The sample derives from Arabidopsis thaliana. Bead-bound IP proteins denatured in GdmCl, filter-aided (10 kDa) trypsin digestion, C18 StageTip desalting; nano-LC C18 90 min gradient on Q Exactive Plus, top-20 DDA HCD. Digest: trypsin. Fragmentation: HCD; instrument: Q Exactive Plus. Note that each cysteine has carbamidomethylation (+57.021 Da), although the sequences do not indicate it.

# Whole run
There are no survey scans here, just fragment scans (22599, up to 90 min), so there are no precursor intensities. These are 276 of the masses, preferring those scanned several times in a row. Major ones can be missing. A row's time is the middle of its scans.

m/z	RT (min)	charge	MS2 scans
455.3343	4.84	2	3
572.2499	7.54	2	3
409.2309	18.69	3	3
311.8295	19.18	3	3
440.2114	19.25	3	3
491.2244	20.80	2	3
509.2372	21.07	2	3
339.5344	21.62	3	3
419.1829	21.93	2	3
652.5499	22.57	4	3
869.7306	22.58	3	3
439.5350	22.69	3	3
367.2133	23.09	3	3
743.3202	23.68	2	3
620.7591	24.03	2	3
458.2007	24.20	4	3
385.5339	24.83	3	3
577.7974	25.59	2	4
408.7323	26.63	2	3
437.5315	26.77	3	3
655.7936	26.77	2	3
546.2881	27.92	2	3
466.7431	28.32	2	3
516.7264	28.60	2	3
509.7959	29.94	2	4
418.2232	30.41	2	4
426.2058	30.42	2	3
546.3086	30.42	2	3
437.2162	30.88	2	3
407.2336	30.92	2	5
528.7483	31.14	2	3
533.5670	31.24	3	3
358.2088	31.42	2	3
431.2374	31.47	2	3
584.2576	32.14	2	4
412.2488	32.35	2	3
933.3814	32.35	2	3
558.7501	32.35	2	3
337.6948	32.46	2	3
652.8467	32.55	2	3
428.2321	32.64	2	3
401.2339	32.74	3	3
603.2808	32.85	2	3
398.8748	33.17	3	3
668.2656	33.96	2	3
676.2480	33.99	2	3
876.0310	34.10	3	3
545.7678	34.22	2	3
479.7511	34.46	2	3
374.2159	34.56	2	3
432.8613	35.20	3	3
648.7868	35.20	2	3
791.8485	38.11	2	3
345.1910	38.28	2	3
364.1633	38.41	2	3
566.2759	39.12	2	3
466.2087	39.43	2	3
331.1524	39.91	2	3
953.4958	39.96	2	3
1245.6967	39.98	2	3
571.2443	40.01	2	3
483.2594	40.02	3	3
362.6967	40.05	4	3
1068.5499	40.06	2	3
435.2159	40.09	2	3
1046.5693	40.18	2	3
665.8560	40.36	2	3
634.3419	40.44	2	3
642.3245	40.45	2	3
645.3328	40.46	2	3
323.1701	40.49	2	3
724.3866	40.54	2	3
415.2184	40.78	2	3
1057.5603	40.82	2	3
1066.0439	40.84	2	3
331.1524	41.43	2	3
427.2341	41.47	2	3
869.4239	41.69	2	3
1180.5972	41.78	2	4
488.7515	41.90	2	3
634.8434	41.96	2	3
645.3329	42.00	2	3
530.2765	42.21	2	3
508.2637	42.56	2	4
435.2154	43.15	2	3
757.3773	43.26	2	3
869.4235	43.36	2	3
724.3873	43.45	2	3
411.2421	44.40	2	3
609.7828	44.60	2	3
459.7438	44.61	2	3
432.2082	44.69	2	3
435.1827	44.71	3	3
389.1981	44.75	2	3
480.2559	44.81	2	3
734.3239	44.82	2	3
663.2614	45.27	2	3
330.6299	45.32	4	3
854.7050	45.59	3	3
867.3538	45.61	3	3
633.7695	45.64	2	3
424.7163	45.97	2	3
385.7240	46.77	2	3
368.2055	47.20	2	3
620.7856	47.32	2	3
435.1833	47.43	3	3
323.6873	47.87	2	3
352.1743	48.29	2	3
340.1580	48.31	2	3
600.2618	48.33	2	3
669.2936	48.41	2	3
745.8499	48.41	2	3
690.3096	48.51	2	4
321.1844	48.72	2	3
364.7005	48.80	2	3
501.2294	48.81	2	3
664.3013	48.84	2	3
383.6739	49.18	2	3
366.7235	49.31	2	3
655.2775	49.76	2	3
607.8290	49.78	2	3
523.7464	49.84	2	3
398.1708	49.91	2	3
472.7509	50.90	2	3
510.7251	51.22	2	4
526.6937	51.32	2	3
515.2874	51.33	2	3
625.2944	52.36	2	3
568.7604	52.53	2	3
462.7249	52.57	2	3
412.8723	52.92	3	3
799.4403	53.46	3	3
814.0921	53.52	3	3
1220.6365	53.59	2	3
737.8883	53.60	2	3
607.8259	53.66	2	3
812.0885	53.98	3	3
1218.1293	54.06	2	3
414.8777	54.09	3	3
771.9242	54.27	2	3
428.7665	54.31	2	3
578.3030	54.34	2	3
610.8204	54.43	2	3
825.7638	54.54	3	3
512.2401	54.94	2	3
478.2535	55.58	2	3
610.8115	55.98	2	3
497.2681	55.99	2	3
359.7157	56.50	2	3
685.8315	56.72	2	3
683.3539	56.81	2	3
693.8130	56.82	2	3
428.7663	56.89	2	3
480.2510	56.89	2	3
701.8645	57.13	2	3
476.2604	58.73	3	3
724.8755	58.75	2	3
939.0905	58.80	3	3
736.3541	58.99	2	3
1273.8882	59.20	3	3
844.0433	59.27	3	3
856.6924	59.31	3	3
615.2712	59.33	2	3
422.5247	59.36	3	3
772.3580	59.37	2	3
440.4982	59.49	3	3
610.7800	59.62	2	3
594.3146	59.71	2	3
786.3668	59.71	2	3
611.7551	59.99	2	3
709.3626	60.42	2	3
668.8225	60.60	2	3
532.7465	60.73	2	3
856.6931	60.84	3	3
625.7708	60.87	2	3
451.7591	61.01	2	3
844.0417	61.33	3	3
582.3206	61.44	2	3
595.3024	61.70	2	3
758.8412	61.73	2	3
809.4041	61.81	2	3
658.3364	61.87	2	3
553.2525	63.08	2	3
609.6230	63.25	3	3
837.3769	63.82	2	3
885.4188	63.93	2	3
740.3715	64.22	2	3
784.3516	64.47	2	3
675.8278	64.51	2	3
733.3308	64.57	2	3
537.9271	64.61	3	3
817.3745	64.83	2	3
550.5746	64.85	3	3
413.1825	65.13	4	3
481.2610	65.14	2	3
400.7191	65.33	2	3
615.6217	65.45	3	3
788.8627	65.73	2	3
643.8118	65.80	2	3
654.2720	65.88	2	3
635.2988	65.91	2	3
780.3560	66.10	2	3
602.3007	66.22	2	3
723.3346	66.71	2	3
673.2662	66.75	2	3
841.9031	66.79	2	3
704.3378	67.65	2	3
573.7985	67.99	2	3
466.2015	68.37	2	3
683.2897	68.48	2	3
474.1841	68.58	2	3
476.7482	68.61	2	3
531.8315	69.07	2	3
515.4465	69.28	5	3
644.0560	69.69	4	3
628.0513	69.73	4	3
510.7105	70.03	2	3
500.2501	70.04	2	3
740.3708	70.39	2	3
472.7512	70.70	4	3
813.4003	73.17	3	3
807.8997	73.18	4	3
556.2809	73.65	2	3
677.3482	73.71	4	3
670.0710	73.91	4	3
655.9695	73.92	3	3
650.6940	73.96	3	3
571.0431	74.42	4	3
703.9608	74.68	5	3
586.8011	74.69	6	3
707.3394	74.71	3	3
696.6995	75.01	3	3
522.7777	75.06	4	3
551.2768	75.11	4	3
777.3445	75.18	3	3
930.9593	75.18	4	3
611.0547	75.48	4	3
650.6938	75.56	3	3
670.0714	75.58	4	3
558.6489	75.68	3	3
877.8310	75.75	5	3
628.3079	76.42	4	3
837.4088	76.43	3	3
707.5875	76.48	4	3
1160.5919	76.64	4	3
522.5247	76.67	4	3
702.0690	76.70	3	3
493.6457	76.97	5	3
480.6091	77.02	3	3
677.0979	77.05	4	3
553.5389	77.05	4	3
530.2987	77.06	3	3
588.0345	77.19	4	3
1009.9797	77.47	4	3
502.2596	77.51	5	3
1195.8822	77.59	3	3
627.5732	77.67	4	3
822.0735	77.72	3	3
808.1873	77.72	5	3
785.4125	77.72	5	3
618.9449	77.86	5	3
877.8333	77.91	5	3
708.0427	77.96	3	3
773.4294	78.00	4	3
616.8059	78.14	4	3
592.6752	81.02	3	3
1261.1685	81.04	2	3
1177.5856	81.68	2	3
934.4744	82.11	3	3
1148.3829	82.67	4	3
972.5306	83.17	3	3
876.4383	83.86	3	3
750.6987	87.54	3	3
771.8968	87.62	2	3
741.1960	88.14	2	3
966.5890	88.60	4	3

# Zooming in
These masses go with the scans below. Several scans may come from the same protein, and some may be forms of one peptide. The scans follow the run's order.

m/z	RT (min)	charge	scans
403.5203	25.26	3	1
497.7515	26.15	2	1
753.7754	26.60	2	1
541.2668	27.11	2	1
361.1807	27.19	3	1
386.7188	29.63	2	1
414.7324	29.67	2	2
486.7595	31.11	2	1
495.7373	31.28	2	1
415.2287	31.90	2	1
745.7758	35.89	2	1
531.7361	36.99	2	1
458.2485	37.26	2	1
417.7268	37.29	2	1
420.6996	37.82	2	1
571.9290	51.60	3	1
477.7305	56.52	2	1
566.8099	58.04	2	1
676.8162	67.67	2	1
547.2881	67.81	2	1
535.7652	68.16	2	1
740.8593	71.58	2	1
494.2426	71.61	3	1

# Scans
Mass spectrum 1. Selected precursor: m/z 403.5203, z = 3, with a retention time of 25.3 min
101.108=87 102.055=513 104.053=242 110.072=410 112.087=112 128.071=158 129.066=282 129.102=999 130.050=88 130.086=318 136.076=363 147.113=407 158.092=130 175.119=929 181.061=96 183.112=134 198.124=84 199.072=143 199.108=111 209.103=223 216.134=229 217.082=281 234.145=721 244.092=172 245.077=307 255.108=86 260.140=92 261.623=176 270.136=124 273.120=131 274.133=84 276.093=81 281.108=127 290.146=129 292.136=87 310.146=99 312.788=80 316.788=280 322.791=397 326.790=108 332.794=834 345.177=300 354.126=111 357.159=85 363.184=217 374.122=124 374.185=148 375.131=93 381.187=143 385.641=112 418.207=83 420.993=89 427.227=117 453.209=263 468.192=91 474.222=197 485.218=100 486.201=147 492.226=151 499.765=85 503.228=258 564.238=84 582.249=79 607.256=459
First choice: KMNEVDEESK - 99%
Source protein: Heat shock 70 kDa protein 6, chloroplastic (HSP70-6, Q9STW6)
Peak identities: y1-H2O at 129.10, y2 at 234.15, Imm-E at 102.06, y5 at 607.26, y1 at 147.11, y1-NH3 at 130.09, y3-H2O at 345.18, b4 at 503.23, Imm-M at 104.05, y2-H2O at 216.13, y3 at 363.18, y4-H2O at 474.22, y4 at 492.23, b3 at 374.19, b4-NH3 at 486.20, int. DEE at 374.12, b4-H2O at 485.22, int. MNE at 375.13, b2 at 260.14, a1 at 101.11, b3-NH3 at 357.16

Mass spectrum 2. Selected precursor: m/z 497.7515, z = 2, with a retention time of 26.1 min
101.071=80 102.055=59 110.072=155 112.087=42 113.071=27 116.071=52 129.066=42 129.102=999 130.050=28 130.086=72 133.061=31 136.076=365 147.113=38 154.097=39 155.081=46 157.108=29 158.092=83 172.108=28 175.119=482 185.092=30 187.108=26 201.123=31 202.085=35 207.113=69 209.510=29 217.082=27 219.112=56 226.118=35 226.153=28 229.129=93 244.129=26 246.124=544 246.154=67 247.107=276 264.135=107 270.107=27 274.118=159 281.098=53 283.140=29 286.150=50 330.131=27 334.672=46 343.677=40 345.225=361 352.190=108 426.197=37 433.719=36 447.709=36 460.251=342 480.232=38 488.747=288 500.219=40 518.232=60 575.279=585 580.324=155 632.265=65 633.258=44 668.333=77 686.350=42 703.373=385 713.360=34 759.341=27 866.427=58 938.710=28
First choice: QYKDDVAR - 99%
Source protein: hypothetical protein (AXX17_At1g03340, A0A178WEF3)
Peak identities: y5 at 575.28, y1 at 175.12, y6 at 703.37, Imm-Y at 136.08, y3 at 345.23, y4 at 460.25, p-H2O++ at 488.75, b2-H2O at 274.12, y6++ at 352.19, a2 at 264.14, y2-NH3 at 229.13, y1-NH3 at 158.09, a1 at 101.07, y2 at 246.15, b5-H2O at 632.27, y7 at 866.43, b5-NH3 at 633.26, y6-NH3 at 686.35, Imm-R-NH3 at 112.09, y6-NH3++ at 343.68, y7++ at 433.72, y1-H2O at 157.11, int. DDV at 330.13, int. KD at 244.13

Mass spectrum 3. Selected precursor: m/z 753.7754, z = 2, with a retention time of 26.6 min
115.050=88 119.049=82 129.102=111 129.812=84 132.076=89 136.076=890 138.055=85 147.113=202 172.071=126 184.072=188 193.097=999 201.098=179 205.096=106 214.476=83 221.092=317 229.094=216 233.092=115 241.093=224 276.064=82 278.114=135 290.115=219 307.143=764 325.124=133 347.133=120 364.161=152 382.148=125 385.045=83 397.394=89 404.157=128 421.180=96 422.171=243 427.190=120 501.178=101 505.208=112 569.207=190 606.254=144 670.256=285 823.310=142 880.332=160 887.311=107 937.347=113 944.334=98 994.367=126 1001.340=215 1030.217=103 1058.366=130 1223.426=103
First choice: GYGGGGGGGGCTM(ox)DCK - 99%
Source protein: Glycine-rich protein (C24_LOCUS18769, A0A5S9XUH5)
Peak identities: a2 at 193.10, Imm-Y at 136.08, y2 at 307.14, b2 at 221.09, y5 at 670.26, y3 at 422.17, y2-NH3 at 290.12, int. GGGG at 229.09, y9 at 1001.34, y1 at 147.11, y4 at 569.21, y8-CH4SO at 880.33, y5-CH4SO at 606.25, y7-CH4SO at 823.31, b3 at 278.11, y10 at 1058.37, y3-H2O at 404.16, y10-CH4SO at 994.37, int. GGG at 172.07, y9-CH4SO at 937.35, y4-CH4SO at 505.21, y1-H2O at 129.10, y7 at 887.31, y9++ at 501.18, y8 at 944.33, int. GG at 115.05, int. DC at 276.06

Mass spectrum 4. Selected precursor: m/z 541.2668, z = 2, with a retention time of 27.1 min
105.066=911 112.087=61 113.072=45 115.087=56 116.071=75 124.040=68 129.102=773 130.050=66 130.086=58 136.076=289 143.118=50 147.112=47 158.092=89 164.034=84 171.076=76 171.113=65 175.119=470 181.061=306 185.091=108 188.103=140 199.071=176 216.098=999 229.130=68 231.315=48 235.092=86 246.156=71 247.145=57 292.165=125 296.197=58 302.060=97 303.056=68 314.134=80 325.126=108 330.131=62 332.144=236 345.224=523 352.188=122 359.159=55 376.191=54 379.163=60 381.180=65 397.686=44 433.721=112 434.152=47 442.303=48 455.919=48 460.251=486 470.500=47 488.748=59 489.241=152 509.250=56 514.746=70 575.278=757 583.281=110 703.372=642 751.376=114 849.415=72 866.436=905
Against scan 2, this peptide measures about 87.03 Da heavier. The peaks in common include scan 2's y2, y3, y4, y5, y6, y6++, y7 and y7++.
First choice: SQYKDDVAR - 99%
Source protein: hypothetical protein (AXX17_At1g03340, A0A178WEF3)
Peak identities: b2 at 216.10, y7 at 866.44, y5 at 575.28, y6 at 703.37, y3 at 345.22, y4 at 460.25, y1 at 175.12, Imm-Y at 136.08, b2-NH3 at 199.07, b4-H2O at 489.24, a2 at 188.10, int. YK at 292.17, y6++ at 352.19, y7++ at 433.72, y1-NH3 at 158.09, y7-NH3 at 849.42, y2 at 246.16, y2-NH3 at 229.13, int. VA at 171.11, int. DDV at 330.13, Imm-R-NH3 at 112.09, b3 at 379.16, y8-H2O++ at 488.75, int. VA-CO at 143.12

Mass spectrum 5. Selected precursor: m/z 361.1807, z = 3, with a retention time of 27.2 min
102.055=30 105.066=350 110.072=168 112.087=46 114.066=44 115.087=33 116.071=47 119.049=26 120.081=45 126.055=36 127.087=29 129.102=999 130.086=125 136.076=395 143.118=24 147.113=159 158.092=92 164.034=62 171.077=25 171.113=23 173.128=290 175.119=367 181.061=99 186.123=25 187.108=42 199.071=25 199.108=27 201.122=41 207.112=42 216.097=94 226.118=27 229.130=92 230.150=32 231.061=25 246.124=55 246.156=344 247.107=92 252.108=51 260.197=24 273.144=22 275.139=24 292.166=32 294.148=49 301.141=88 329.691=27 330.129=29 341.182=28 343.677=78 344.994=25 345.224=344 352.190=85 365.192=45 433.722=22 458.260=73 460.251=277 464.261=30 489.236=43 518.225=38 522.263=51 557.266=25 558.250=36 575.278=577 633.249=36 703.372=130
The same neutral mass as scan 4, at another charge and at about the same time. The peaks in common include scan 4's y1, y2, y3, y4, y5, y6, y6++ and y7++.
First choice: SQYKDDVAR - 99%
Source protein: hypothetical protein (AXX17_At1g03340, A0A178WEF3)
Peak identities: y5 at 575.28, Imm-Y at 136.08, y1 at 175.12, y2 at 246.16, y3 at 345.22, y4 at 460.25, y6 at 703.37, b2 at 216.10, y1-NH3 at 158.09, y2-NH3 at 229.13, y6++ at 352.19, y6-NH3++ at 343.68, Imm-R-NH3 at 112.09, y5-NH3 at 558.25, int. YK at 292.17, int. DDV at 330.13, int. DD at 231.06, b2-NH3 at 199.07, y5-H2O at 557.27, int. VA-CO at 143.12, int. VA at 171.11, y7++ at 433.72

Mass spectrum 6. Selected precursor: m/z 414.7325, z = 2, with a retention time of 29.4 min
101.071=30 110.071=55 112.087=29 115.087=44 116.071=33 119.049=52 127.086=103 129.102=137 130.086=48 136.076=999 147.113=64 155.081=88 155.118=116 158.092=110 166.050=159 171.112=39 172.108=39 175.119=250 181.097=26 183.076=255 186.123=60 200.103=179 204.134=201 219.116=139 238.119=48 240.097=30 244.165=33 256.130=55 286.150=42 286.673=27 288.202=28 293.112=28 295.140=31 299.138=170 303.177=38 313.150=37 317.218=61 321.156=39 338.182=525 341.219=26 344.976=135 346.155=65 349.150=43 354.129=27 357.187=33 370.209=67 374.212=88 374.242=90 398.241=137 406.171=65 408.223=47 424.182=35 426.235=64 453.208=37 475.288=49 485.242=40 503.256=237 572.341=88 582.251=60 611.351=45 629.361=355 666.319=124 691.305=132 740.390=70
First choice: AQGPTGLGK - 99%
Source protein: Photosystem II CP43 reaction center protein (psbC, P56778)
Peak identities: y7 at 629.36, b2-NH3 at 183.08, y2 at 204.13, b2 at 200.10, y1-H2O at 129.10, y4 at 374.24, y6 at 572.34, y8-NH3 at 740.39, y8-H2O++ at 370.21, int. PTGLG at 426.24, y1 at 147.11, y3 at 317.22, y2-H2O at 186.12, int. GPT at 256.13, y5 at 475.29, int. GPT-H2O at 238.12, y1-NH3 at 130.09, y7-H2O at 611.35, a2 at 172.11, int. GPTG at 313.15, b3-NH3 at 240.10, Imm-Q at 101.07, y6++ at 286.67

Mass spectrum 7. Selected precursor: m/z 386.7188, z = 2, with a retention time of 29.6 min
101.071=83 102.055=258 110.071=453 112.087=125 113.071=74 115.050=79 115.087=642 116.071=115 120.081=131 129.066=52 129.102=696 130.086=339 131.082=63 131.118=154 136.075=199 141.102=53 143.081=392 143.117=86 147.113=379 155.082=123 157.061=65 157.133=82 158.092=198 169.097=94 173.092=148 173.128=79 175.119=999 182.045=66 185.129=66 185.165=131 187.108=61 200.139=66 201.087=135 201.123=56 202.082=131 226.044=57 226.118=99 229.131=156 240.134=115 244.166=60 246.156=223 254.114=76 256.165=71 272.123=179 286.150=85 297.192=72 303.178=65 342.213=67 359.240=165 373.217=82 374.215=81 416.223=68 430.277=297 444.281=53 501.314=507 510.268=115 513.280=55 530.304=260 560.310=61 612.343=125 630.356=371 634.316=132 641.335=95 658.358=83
First choice: AAEAALAR - 50% / AAEAAIAR - 50%
The I/L forms fit the peaks equally well.
Source protein: Gamma carbonic anhydrase-like 1, mitochondrial (GAMMACAL1, Q9FMV1)
Peak identities (first sequence): y1 at 175.12, a2 at 115.09, y5 at 501.31, b2 at 143.08, y6 at 630.36, y4 at 430.28, Imm-E at 102.06, y2 at 246.16, y1-NH3 at 158.09, b3 at 272.12, y3 at 359.24, y2-NH3 at 229.13, int. AE-CO at 173.09, int. AE at 201.09, y6-H2O at 612.34, Imm-R-NH3 at 112.09, int. AL-CO at 157.13, b3-H2O at 254.11, int. AAL at 256.17, y3-NH3 at 342.21, int. AL at 185.13

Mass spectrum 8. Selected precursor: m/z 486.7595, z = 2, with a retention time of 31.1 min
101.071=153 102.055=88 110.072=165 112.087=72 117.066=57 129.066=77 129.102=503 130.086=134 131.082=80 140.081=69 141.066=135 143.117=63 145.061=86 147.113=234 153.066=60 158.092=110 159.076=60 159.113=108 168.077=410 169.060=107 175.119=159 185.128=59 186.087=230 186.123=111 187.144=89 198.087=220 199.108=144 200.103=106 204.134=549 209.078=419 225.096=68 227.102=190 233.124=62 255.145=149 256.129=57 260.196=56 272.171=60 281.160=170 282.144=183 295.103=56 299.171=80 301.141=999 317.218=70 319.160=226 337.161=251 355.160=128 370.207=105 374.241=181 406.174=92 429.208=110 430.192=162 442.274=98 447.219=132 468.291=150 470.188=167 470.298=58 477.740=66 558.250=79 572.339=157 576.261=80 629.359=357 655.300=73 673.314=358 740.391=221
Relative to scan 6, this peptide measures about 144.05 Da heavier. Shared peaks include that scan's y1, y2, y3, y4, y6 and y7.
First choice: GSAQGPTGLGK - 99%
Source protein: Photosystem II CP43 reaction center protein (psbC, P56778)
Peak identities: y2 at 204.13, y1-H2O at 129.10, y7 at 629.36, y1 at 147.11, y8-NH3 at 740.39, b3-H2O at 198.09, y4 at 374.24, y6 at 572.34, Imm-Q at 101.07, y1-NH3 at 130.09, y2-H2O at 186.12, y8-H2O++ at 370.21, b2 at 145.06, y3 at 317.22, a2 at 117.07, int. GPT at 256.13

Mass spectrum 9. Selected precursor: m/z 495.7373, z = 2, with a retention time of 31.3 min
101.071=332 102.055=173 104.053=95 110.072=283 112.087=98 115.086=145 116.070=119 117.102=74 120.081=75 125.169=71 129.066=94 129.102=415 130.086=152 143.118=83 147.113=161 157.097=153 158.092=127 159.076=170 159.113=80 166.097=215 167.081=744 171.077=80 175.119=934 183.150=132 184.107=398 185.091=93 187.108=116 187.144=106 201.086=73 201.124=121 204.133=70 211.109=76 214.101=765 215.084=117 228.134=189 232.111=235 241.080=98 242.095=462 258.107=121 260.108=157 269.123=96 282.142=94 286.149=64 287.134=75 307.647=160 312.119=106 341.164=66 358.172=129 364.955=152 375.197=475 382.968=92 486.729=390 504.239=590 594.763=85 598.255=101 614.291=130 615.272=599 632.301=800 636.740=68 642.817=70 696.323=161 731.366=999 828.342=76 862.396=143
First choice: QMVQEAER - 99%
Source protein: Heat shock 70 kDa protein 6, chloroplastic (HSP70-6, Q9STW6)
Peak identities: y6 at 731.37, y1 at 175.12, y5 at 632.30, y5-NH3 at 615.27, y4 at 504.24, y3 at 375.20, b2-H2O at 242.10, p-H2O++ at 486.73, a1 at 101.07, a2 at 232.11, int. VQ at 228.13, Imm-E at 102.06, y5-H2O++ at 307.65, b2 at 260.11, y7 at 862.40, y5-H2O at 614.29, y3-NH3 at 358.17, y1-NH3 at 158.09, int. QE at 258.11, b5-H2O at 598.26, Imm-R-NH3 at 112.09, Imm-M at 104.05, y2-NH3 at 287.13, int. EA at 201.09, b3-H2O at 341.16, y2-H2O at 286.15

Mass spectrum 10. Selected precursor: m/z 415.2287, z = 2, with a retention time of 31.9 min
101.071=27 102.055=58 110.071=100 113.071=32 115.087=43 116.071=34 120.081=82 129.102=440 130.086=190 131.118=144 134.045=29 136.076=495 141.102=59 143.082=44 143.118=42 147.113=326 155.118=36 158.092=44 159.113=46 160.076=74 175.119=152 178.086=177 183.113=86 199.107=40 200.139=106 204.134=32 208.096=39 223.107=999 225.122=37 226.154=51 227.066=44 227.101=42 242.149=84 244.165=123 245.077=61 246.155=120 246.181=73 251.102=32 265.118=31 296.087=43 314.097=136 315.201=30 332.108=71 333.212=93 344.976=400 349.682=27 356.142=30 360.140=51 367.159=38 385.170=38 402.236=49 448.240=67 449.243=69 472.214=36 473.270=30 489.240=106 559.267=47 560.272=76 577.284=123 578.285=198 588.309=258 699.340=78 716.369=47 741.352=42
First choice: LQVNEAR - 90%
Source protein: Adenylosuccinate lyase (At4g18440, Q8RY94)
Peak identities: y5 at 588.31, y1 at 175.12, y2 at 246.16, y4 at 489.24, b2 at 242.15, y6-NH3 at 699.34, Imm-E at 102.06, y6 at 716.37, y1-NH3 at 158.09, b2-NH3 at 225.12, y4-NH3 at 472.21, Imm-Q at 101.07, y6-H2O++ at 349.68

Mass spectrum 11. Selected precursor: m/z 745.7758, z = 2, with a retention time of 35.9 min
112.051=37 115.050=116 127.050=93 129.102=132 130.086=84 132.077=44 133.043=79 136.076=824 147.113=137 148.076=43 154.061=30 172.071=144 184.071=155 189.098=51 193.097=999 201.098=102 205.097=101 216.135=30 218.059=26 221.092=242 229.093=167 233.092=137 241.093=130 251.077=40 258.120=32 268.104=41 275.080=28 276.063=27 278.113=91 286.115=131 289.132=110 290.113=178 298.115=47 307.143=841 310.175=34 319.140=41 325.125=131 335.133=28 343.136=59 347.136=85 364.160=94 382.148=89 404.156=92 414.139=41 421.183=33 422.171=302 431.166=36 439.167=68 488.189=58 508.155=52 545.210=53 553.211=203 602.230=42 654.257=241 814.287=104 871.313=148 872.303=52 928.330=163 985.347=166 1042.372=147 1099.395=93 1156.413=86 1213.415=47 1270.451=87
Compared with scan 3, this peptide measures about 16.00 Da lighter. Recurring here: scan 3's b2, b3, y1, y2 and y3. Shifted by that mass: that scan's y4 to 553.21, y5 to 654.26, y7 to 871.31, y8 to 928.33, y9 to 985.35.
First choice: GYGGGGGGGGCTMDCK - 99%
Source protein: Glycine-rich protein (C24_LOCUS18769, A0A5S9XUH5)
Peak identities: a2 at 193.10, y2 at 307.14, Imm-Y at 136.08, y3 at 422.17, b2 at 221.09, y5 at 654.26, y4 at 553.21, y2-NH3 at 290.11, int. GGGG at 229.09, y9 at 985.35, y8 at 928.33, y7 at 871.31, y10 at 1042.37, int. GGG at 172.07, y1 at 147.11, y1-H2O at 129.10, int. GG at 115.05, y2-H2O at 289.13, y6 at 814.29, y11 at 1099.40, y3-H2O at 404.16, b3 at 278.11, y14 at 1270.45, y12 at 1156.41, y1-NH3 at 130.09, Imm-C(cam) at 133.04, b7-H2O at 488.19, b8-H2O at 545.21, int. CTMD at 508.16, b9-H2O at 602.23, b6-H2O at 431.17, int. GGC at 275.08, b4 at 335.13, int. DC at 276.06, int. GC at 218.06

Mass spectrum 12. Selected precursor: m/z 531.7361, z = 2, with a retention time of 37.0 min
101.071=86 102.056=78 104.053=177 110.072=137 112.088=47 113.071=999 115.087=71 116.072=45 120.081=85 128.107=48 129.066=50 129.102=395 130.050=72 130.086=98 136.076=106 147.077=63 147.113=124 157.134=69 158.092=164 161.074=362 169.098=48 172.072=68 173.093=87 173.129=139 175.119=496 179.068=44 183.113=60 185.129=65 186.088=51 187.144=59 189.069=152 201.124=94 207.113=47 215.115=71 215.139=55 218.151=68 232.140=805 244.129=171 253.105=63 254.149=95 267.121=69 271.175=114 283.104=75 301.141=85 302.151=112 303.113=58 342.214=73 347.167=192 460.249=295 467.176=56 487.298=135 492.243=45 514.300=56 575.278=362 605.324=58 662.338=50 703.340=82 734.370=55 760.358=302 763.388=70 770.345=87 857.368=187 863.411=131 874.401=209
First choice: GMNGQDLDGR - 99%
Source protein: Glycine-rich RNA-binding protein 7 (RBG7, Q03250)
Peak identities: y2 at 232.14, y1 at 175.12, a2 at 161.07, y5 at 575.28, y7 at 760.36, y4 at 460.25, y8 at 874.40, y3 at 347.17, y8-NH3 at 857.37, Imm-M at 104.05, y1-NH3 at 158.09, b2 at 189.07, Imm-Q at 101.07, y6 at 703.34, y2-NH3 at 215.12, int. NG at 172.07, b3 at 303.11, int. GQ at 186.09, Imm-R-NH3 at 112.09

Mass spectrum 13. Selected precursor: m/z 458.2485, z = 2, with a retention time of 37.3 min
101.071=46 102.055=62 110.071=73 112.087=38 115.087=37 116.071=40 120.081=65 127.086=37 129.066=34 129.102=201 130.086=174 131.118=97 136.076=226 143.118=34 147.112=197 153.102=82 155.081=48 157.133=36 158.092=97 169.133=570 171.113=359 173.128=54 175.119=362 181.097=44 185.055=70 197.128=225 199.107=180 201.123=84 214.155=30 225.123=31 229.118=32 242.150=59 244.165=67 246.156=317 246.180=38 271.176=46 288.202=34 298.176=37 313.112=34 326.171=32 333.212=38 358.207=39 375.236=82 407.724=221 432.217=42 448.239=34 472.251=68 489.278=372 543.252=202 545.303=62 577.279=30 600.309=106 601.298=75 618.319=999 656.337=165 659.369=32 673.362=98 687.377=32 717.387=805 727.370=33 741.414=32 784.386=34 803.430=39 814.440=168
First choice: TPVENSLR - 99%
Source protein: Heat shock 70 kDa protein 6, chloroplastic (HSP70-6, Q9STW6) (or a close relative)
Peak identities: y5 at 618.32, y6 at 717.39, int. PV-CO at 169.13, y4 at 489.28, y1 at 175.12, a2 at 171.11, int. PV at 197.13, y7++ at 407.72, b2 at 199.11, y7 at 814.44, y5-H2O at 600.31, y1-NH3 at 158.09, int. SL at 201.12, y3 at 375.24, y5-NH3 at 601.30, y4-NH3 at 472.25, Imm-E at 102.06, int. SL-CO at 173.13, y2-NH3 at 271.18, b2-H2O at 181.10, y3-NH3 at 358.21, Imm-R-NH3 at 112.09, b3 at 298.18, y2 at 288.20, int. PVE at 326.17, int. VE at 229.12

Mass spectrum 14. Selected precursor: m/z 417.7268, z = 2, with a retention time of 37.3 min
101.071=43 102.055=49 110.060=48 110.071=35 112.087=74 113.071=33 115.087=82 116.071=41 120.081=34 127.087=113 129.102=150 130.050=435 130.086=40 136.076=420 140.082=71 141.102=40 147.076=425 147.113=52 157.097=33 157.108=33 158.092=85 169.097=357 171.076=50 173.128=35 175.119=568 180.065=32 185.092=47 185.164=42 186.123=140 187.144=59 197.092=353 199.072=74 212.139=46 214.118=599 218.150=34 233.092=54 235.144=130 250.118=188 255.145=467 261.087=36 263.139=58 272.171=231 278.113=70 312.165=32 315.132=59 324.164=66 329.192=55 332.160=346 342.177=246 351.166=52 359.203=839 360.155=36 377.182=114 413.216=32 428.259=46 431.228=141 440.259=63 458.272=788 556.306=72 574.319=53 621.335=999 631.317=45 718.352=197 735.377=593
First choice: VNYVSPR - 99%
Source protein: Photosystem II CP43 reaction center protein (psbC, P56778)
Peak identities: y5 at 621.34, y3 at 359.20, y4 at 458.27, b2 at 214.12, y6 at 735.38, y1 at 175.12, y2-NH3 at 255.15, Imm-Y at 136.08, b2-NH3 at 197.09, y3-NH3 at 342.18, y2 at 272.17, y6-NH3 at 718.35, int. NY-CO at 250.12, a2 at 186.12, int. YV-CO at 235.14, b3 at 377.18, y1-NH3 at 158.09, Imm-R-NH3 at 112.09, int. NY at 278.11, y4-H2O at 440.26, int. YV at 263.14, int. SP at 185.09, b3-NH3 at 360.16, int. SP-CO at 157.10, y1-H2O at 157.11

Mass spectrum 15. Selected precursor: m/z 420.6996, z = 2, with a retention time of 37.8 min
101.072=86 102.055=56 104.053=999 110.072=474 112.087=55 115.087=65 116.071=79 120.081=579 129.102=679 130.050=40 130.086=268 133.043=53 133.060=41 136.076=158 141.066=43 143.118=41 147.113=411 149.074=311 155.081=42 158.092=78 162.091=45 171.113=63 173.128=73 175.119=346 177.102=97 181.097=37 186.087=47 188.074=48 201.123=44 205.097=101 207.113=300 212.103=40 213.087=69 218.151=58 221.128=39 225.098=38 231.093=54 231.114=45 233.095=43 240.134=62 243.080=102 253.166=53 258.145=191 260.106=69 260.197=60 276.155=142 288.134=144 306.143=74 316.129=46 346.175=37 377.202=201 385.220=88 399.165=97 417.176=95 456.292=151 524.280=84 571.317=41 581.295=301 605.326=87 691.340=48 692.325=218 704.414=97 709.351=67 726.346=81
First choice: MQGFTEK - 99%
Source protein: Ribosomal RNA small subunit methyltransferase J (MAH20.10, Q93VT6)
Peak identities: Imm-M at 104.05, y1-H2O at 129.10, Imm-F at 120.08, y1 at 147.11, y5 at 581.30, y1-NH3 at 130.09, y6-NH3 at 692.33, y3 at 377.20, y2-H2O at 258.15, int. GFT-H2O at 288.13, y2 at 276.16, b2-NH3 at 243.08, int. GF at 205.10, int. GF-CO at 177.10, Imm-Q at 101.07, int. QG-CO at 158.09, int. GFT at 306.14, b2 at 260.11, y6 at 709.35, Imm-E at 102.06, y6-H2O at 691.34, int. QG at 186.09, y6-H2O++ at 346.18

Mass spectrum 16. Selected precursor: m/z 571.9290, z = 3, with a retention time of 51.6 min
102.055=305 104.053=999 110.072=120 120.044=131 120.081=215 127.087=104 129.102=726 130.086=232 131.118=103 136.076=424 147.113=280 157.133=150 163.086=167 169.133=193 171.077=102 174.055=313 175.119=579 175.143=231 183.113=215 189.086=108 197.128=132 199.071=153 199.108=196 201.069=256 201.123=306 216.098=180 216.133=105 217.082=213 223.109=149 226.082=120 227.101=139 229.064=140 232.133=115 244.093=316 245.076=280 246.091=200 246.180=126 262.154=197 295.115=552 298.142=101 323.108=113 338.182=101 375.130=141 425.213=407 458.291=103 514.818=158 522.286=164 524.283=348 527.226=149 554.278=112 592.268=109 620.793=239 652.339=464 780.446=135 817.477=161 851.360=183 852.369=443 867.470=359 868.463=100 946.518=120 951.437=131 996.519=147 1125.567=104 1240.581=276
First choice: MNEVDEESKQVSYR - 99%
Source protein: Heat shock 70 kDa protein 6, chloroplastic (HSP70-6, Q9STW6)
Peak identities: Imm-M at 104.05, y1 at 175.12, y5 at 652.34, Imm-Y at 136.08, y3 at 425.21, y7 at 867.47, y4 at 524.28, Imm-E at 102.06, y10 at 1240.58, y10++ at 620.79, b2 at 246.09, y8 at 996.52, b3 at 375.13, b2-NH3 at 229.06, y6 at 780.45, y9-H2O++ at 554.28, y9 at 1125.57, y2 at 338.18

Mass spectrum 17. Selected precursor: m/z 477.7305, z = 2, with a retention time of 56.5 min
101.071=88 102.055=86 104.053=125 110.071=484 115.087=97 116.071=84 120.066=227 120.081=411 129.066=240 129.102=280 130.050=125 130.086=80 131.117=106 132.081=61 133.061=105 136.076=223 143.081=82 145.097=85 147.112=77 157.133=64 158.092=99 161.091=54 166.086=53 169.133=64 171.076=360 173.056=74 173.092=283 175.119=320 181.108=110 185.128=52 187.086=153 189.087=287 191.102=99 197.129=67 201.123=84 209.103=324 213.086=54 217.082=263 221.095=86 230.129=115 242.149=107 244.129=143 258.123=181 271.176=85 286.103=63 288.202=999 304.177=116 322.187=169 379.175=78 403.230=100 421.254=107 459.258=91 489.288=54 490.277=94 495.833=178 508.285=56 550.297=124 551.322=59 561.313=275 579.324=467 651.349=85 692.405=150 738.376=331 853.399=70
First choice: TDSTFDLR - 99%
Source protein: hypothetical protein (AN1_LOCUS6189, A0A654EN28)
Peak identities: y2 at 288.20, Imm-F at 120.08, y6 at 738.38, y1 at 175.12, a2 at 189.09, b2 at 217.08, y4 at 550.30, y3 at 403.23, y1-NH3 at 158.09, y5 at 651.35, y2-NH3 at 271.18, y7 at 853.40, b3-H2O at 286.10

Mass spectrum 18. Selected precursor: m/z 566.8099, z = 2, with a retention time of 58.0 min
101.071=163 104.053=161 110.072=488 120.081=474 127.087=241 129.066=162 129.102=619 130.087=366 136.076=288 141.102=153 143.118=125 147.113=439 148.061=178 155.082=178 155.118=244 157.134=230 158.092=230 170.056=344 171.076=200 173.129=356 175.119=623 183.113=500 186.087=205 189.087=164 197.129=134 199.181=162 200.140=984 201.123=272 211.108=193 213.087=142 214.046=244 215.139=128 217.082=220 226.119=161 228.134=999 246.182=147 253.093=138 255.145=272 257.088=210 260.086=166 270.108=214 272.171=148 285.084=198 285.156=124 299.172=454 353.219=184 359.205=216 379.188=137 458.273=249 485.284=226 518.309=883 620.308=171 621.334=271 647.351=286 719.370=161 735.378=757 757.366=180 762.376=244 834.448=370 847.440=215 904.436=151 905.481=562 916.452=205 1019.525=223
Compared with scan 14, the neutral mass is about 298.17 Da heavier. The peaks in common include that scan's y1, y2, y3, y4, y5 and y6.
First choice: INAVNYVSPR - 99%
Source protein: Photosystem II CP43 reaction center protein (psbC, P56778)
Peak identities: b2 at 228.13, a2 at 200.14, y6 at 735.38, y1 at 175.12, y8 at 905.48, b3 at 299.17, y7 at 834.45, Imm-Y at 136.08, y2-NH3 at 255.15, y5 at 621.33, y4 at 458.27, y1-NH3 at 158.09, y9 at 1019.53, y3 at 359.21, b2-NH3 at 211.11, y2 at 272.17, int. NAV at 285.16

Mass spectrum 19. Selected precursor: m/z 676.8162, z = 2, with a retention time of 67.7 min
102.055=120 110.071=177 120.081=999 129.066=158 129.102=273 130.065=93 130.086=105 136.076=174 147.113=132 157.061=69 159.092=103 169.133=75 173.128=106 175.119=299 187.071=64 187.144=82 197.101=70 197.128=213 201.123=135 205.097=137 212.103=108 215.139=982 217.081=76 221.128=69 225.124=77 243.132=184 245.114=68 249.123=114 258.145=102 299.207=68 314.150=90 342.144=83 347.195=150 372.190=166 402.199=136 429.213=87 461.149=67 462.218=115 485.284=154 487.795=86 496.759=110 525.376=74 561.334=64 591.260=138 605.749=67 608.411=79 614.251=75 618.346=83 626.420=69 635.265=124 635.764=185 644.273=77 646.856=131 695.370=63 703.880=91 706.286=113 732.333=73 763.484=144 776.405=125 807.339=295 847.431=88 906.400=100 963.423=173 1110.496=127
First choice: EIFGVTDEDAEK - 99%
Source protein: Ribosomal RNA small subunit methyltransferase J (MAH20.10, Q93VT6)
Peak identities: Imm-F at 120.08, a2 at 215.14, y7 at 807.34, y1-H2O at 129.10, b2 at 243.13, y9 at 963.42, b3-H2O at 372.19, y3 at 347.20, y5 at 591.26, int. FG at 205.10, int. VT at 201.12, y1 at 147.11, y10 at 1110.50, a1 at 102.06, y4 at 462.22, y6 at 706.29, int. VT-CO at 173.13, y1-NH3 at 130.09, y2-H2O at 258.15, y8 at 906.40, b4-H2O at 429.21, b2-H2O at 225.12, int. TD at 217.08, int. TDED at 461.15, int. DA at 187.07

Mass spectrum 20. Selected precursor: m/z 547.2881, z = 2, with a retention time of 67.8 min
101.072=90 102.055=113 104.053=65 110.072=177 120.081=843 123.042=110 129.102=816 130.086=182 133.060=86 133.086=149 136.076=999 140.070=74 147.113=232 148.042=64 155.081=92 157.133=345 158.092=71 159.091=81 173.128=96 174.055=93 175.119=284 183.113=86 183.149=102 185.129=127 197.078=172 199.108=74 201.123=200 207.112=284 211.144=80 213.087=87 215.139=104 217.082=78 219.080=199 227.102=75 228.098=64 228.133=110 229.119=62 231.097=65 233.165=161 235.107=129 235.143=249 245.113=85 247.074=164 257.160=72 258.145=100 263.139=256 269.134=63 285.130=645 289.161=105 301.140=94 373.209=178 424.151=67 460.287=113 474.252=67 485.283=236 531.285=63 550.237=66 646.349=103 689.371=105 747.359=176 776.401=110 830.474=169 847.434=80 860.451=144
First choice: KFEDWIQK - 45%
Source protein: hypothetical protein (AXX17_At1g03340, A0A178WEF3), if the peptide is right
Peak identities: Imm-F at 120.08, y1-H2O at 129.10, y1 at 147.11, y1-NH3 at 130.09, Imm-E at 102.06, y5 at 689.37, y2-NH3 at 258.15, Imm-Q at 101.07, Imm-W at 159.09, y2-H2O at 257.16

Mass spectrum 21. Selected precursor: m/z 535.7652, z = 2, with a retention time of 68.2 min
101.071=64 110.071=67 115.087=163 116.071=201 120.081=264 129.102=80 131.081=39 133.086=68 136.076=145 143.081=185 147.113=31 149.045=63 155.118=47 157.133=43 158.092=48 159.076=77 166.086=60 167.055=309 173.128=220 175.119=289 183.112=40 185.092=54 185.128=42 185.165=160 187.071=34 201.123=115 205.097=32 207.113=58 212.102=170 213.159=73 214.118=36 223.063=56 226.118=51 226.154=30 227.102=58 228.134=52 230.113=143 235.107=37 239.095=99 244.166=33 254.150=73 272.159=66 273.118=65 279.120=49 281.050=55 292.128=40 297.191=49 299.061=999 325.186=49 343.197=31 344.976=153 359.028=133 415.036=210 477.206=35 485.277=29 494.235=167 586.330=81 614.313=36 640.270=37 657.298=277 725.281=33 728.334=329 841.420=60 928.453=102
First choice: AASLAYGFDR - 99%
Source protein: Heat shock 70 kDa protein 6, chloroplastic (HSP70-6, Q9STW6)
Peak identities: y6 at 728.33, y1 at 175.12, y5 at 657.30, Imm-F at 120.08, b2 at 143.08, b3-H2O at 212.10, y4 at 494.24, a2 at 115.09, Imm-Y at 136.08, b3 at 230.11, y8 at 928.45, int. ASL-H2O at 254.15, int. ASL at 272.16, y2-NH3 at 273.12, y7 at 841.42, b4-H2O at 325.19, y1-NH3 at 158.09, int. AYG at 292.13, y5-NH3 at 640.27, y4-NH3 at 477.21, b4 at 343.20

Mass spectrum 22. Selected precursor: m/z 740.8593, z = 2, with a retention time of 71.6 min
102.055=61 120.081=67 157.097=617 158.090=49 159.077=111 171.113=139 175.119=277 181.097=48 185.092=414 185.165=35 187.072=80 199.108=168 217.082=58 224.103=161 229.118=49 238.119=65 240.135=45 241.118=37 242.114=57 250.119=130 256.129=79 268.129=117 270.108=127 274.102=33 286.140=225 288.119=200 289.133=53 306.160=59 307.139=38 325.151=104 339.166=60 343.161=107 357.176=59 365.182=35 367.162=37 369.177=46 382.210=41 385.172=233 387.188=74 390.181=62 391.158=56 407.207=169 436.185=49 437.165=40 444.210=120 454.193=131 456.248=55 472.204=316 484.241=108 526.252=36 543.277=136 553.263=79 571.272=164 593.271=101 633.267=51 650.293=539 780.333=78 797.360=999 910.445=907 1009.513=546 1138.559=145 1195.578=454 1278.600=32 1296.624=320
First choice: SPTGEVIFGGETMR - 99%
Source protein: Photosystem II CP43 reaction center protein (psbC, P56778)
Peak identities: y7 at 797.36, y8 at 910.45, a2 at 157.10, y9 at 1009.51, y6 at 650.29, y11 at 1195.58, b2 at 185.09, y12 at 1296.62, b5 at 472.20, y1 at 175.12, int. PTGE at 385.17, b3 at 286.14, int. TGE at 288.12, y3 at 407.21, int. PT at 199.11, b6 at 571.27, y10 at 1138.56, int. PT-CO at 171.11, a6 at 543.28, b5-H2O at 454.19, int. TGE-H2O at 270.11, a5 at 444.21, b3-H2O at 268.13, int. TG at 159.08, int. PTGEV at 484.24, b4 at 343.16, b4-H2O at 325.15, y5 at 593.27, int. GE at 187.07, int. PTG at 256.13, b6-H2O at 553.26, y7-NH3 at 780.33, int. TGEV at 387.19, Imm-F at 120.08, int. PTG-H2O at 238.12, y3-NH3 at 390.18, Imm-E at 102.06, y2 at 306.16, int. FGGE at 391.16, y2-NH3 at 289.13, y6-NH3 at 633.27, y1-NH3 at 158.09, int. EV at 229.12, int. PT-H2O at 181.10

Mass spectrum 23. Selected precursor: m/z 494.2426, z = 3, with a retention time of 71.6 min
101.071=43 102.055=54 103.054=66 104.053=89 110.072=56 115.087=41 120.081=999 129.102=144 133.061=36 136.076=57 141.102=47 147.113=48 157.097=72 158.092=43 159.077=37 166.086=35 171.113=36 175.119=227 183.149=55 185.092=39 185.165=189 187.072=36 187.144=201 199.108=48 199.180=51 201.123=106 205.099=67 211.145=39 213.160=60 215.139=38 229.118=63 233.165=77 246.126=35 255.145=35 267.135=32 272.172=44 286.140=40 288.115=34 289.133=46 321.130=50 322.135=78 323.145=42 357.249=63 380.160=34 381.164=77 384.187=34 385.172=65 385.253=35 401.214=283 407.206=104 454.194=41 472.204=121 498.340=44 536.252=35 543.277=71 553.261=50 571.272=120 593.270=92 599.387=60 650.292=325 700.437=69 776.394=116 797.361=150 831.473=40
Same neutral mass as scan 22, in a different charge state and at about the same time. Shared peaks include that scan's b3, b5, b6, y1, y3, y5, y6 and y7.
First choice: SPTGEVIFGGETMR - 99%
Source protein: Photosystem II CP43 reaction center protein (psbC, P56778)
Peak identities: Imm-F at 120.08, y6 at 650.29, y1 at 175.12, int. VI-CO at 185.17, y7 at 797.36, b5 at 472.20, b6 at 571.27, int. EV-CO at 201.12, y3 at 407.21, y5 at 593.27, Imm-M at 104.05, a2 at 157.10, a6 at 543.28, int. FG at 205.10, int. PTGE at 385.17, int. EV at 229.12, int. VI at 213.16, Imm-E at 102.06, b6-H2O at 553.26, int. PT at 199.11, y2-NH3 at 289.13, y1-NH3 at 158.09, b5-H2O at 454.19, b3 at 286.14, b2 at 185.09, int. TG at 159.08, int. PT-CO at 171.11, int. GE at 187.07, y4 at 536.25

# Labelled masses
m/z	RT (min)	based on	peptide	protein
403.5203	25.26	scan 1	KMNEVDEESK	HSP70-6
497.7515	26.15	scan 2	QYKDDVAR	hypothetical protein (A0A178WEF3)
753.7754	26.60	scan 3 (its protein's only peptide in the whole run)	GYGGGGGGGGCTM(ox)DCK	Glycine-rich protein (A0A5S9XUH5) (rests on one peptide)
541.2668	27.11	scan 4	SQYKDDVAR	hypothetical protein (A0A178WEF3)
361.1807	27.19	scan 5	SQYKDDVAR	hypothetical protein (A0A178WEF3)
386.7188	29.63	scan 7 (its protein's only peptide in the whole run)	AAEAALAR (I or L uncertain)	GAMMACAL1 (rests on one peptide)
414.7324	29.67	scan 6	AQGPTGLGK	psbC
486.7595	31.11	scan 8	GSAQGPTGLGK	psbC
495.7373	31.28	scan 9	QMVQEAER	HSP70-6
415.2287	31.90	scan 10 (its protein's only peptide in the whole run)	LQVNEAR	Adenylosuccinate lyase (Q8RY94) (rests on one peptide)
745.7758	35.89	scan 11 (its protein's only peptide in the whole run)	GYGGGGGGGGCTMDCK	Glycine-rich protein (A0A5S9XUH5) (rests on one peptide)
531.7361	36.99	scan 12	GMNGQDLDGR	RBG7
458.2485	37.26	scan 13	TPVENSLR	HSP70-6 (or a close relative)
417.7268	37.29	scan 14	VNYVSPR	psbC
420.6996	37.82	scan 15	MQGFTEK	MAH20.10
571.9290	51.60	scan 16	MNEVDEESKQVSYR	HSP70-6
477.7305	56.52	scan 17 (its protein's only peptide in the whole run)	TDSTFDLR	hypothetical protein (A0A654EN28) (rests on one peptide)
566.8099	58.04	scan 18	INAVNYVSPR	psbC
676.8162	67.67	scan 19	EIFGVTDEDAEK	MAH20.10
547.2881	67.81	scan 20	KFEDWIQK (only a guess)	hypothetical protein (A0A178WEF3), if the peptide is right
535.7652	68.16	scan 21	AASLAYGFDR	HSP70-6
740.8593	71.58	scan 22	SPTGEVIFGGETMR	psbC
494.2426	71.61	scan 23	SPTGEVIFGGETMR	psbC

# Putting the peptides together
- Scans 1, 9, 13, 16 and 21: 5 peptides of Heat shock 70 kDa protein 6, chloroplastic (HSP70-6, Q9STW6). These scans cover residues 152-166, 250-259, 389-396 and 585-592 of its 718 residues. 1 of the peptides could also come from a close relative.
- Scans 2, 4 and 5: 2 peptides of hypothetical protein (AXX17_At1g03340, A0A178WEF3). These scans cover residues 88-96 of its 271 residues. Scan 20 may belong here too.
- Scans 6, 8, 14, 18, 22 and 23: 5 peptides of Photosystem II CP43 reaction center protein (psbC, P56778). These scans cover residues 329-339, 344-357 and 414-423 of its 473 residues.
- Scans 15 and 19: 2 peptides of Ribosomal RNA small subunit methyltransferase J (MAH20.10, Q93VT6). These scans cover residues 249-255 and 290-301 of its 346 residues.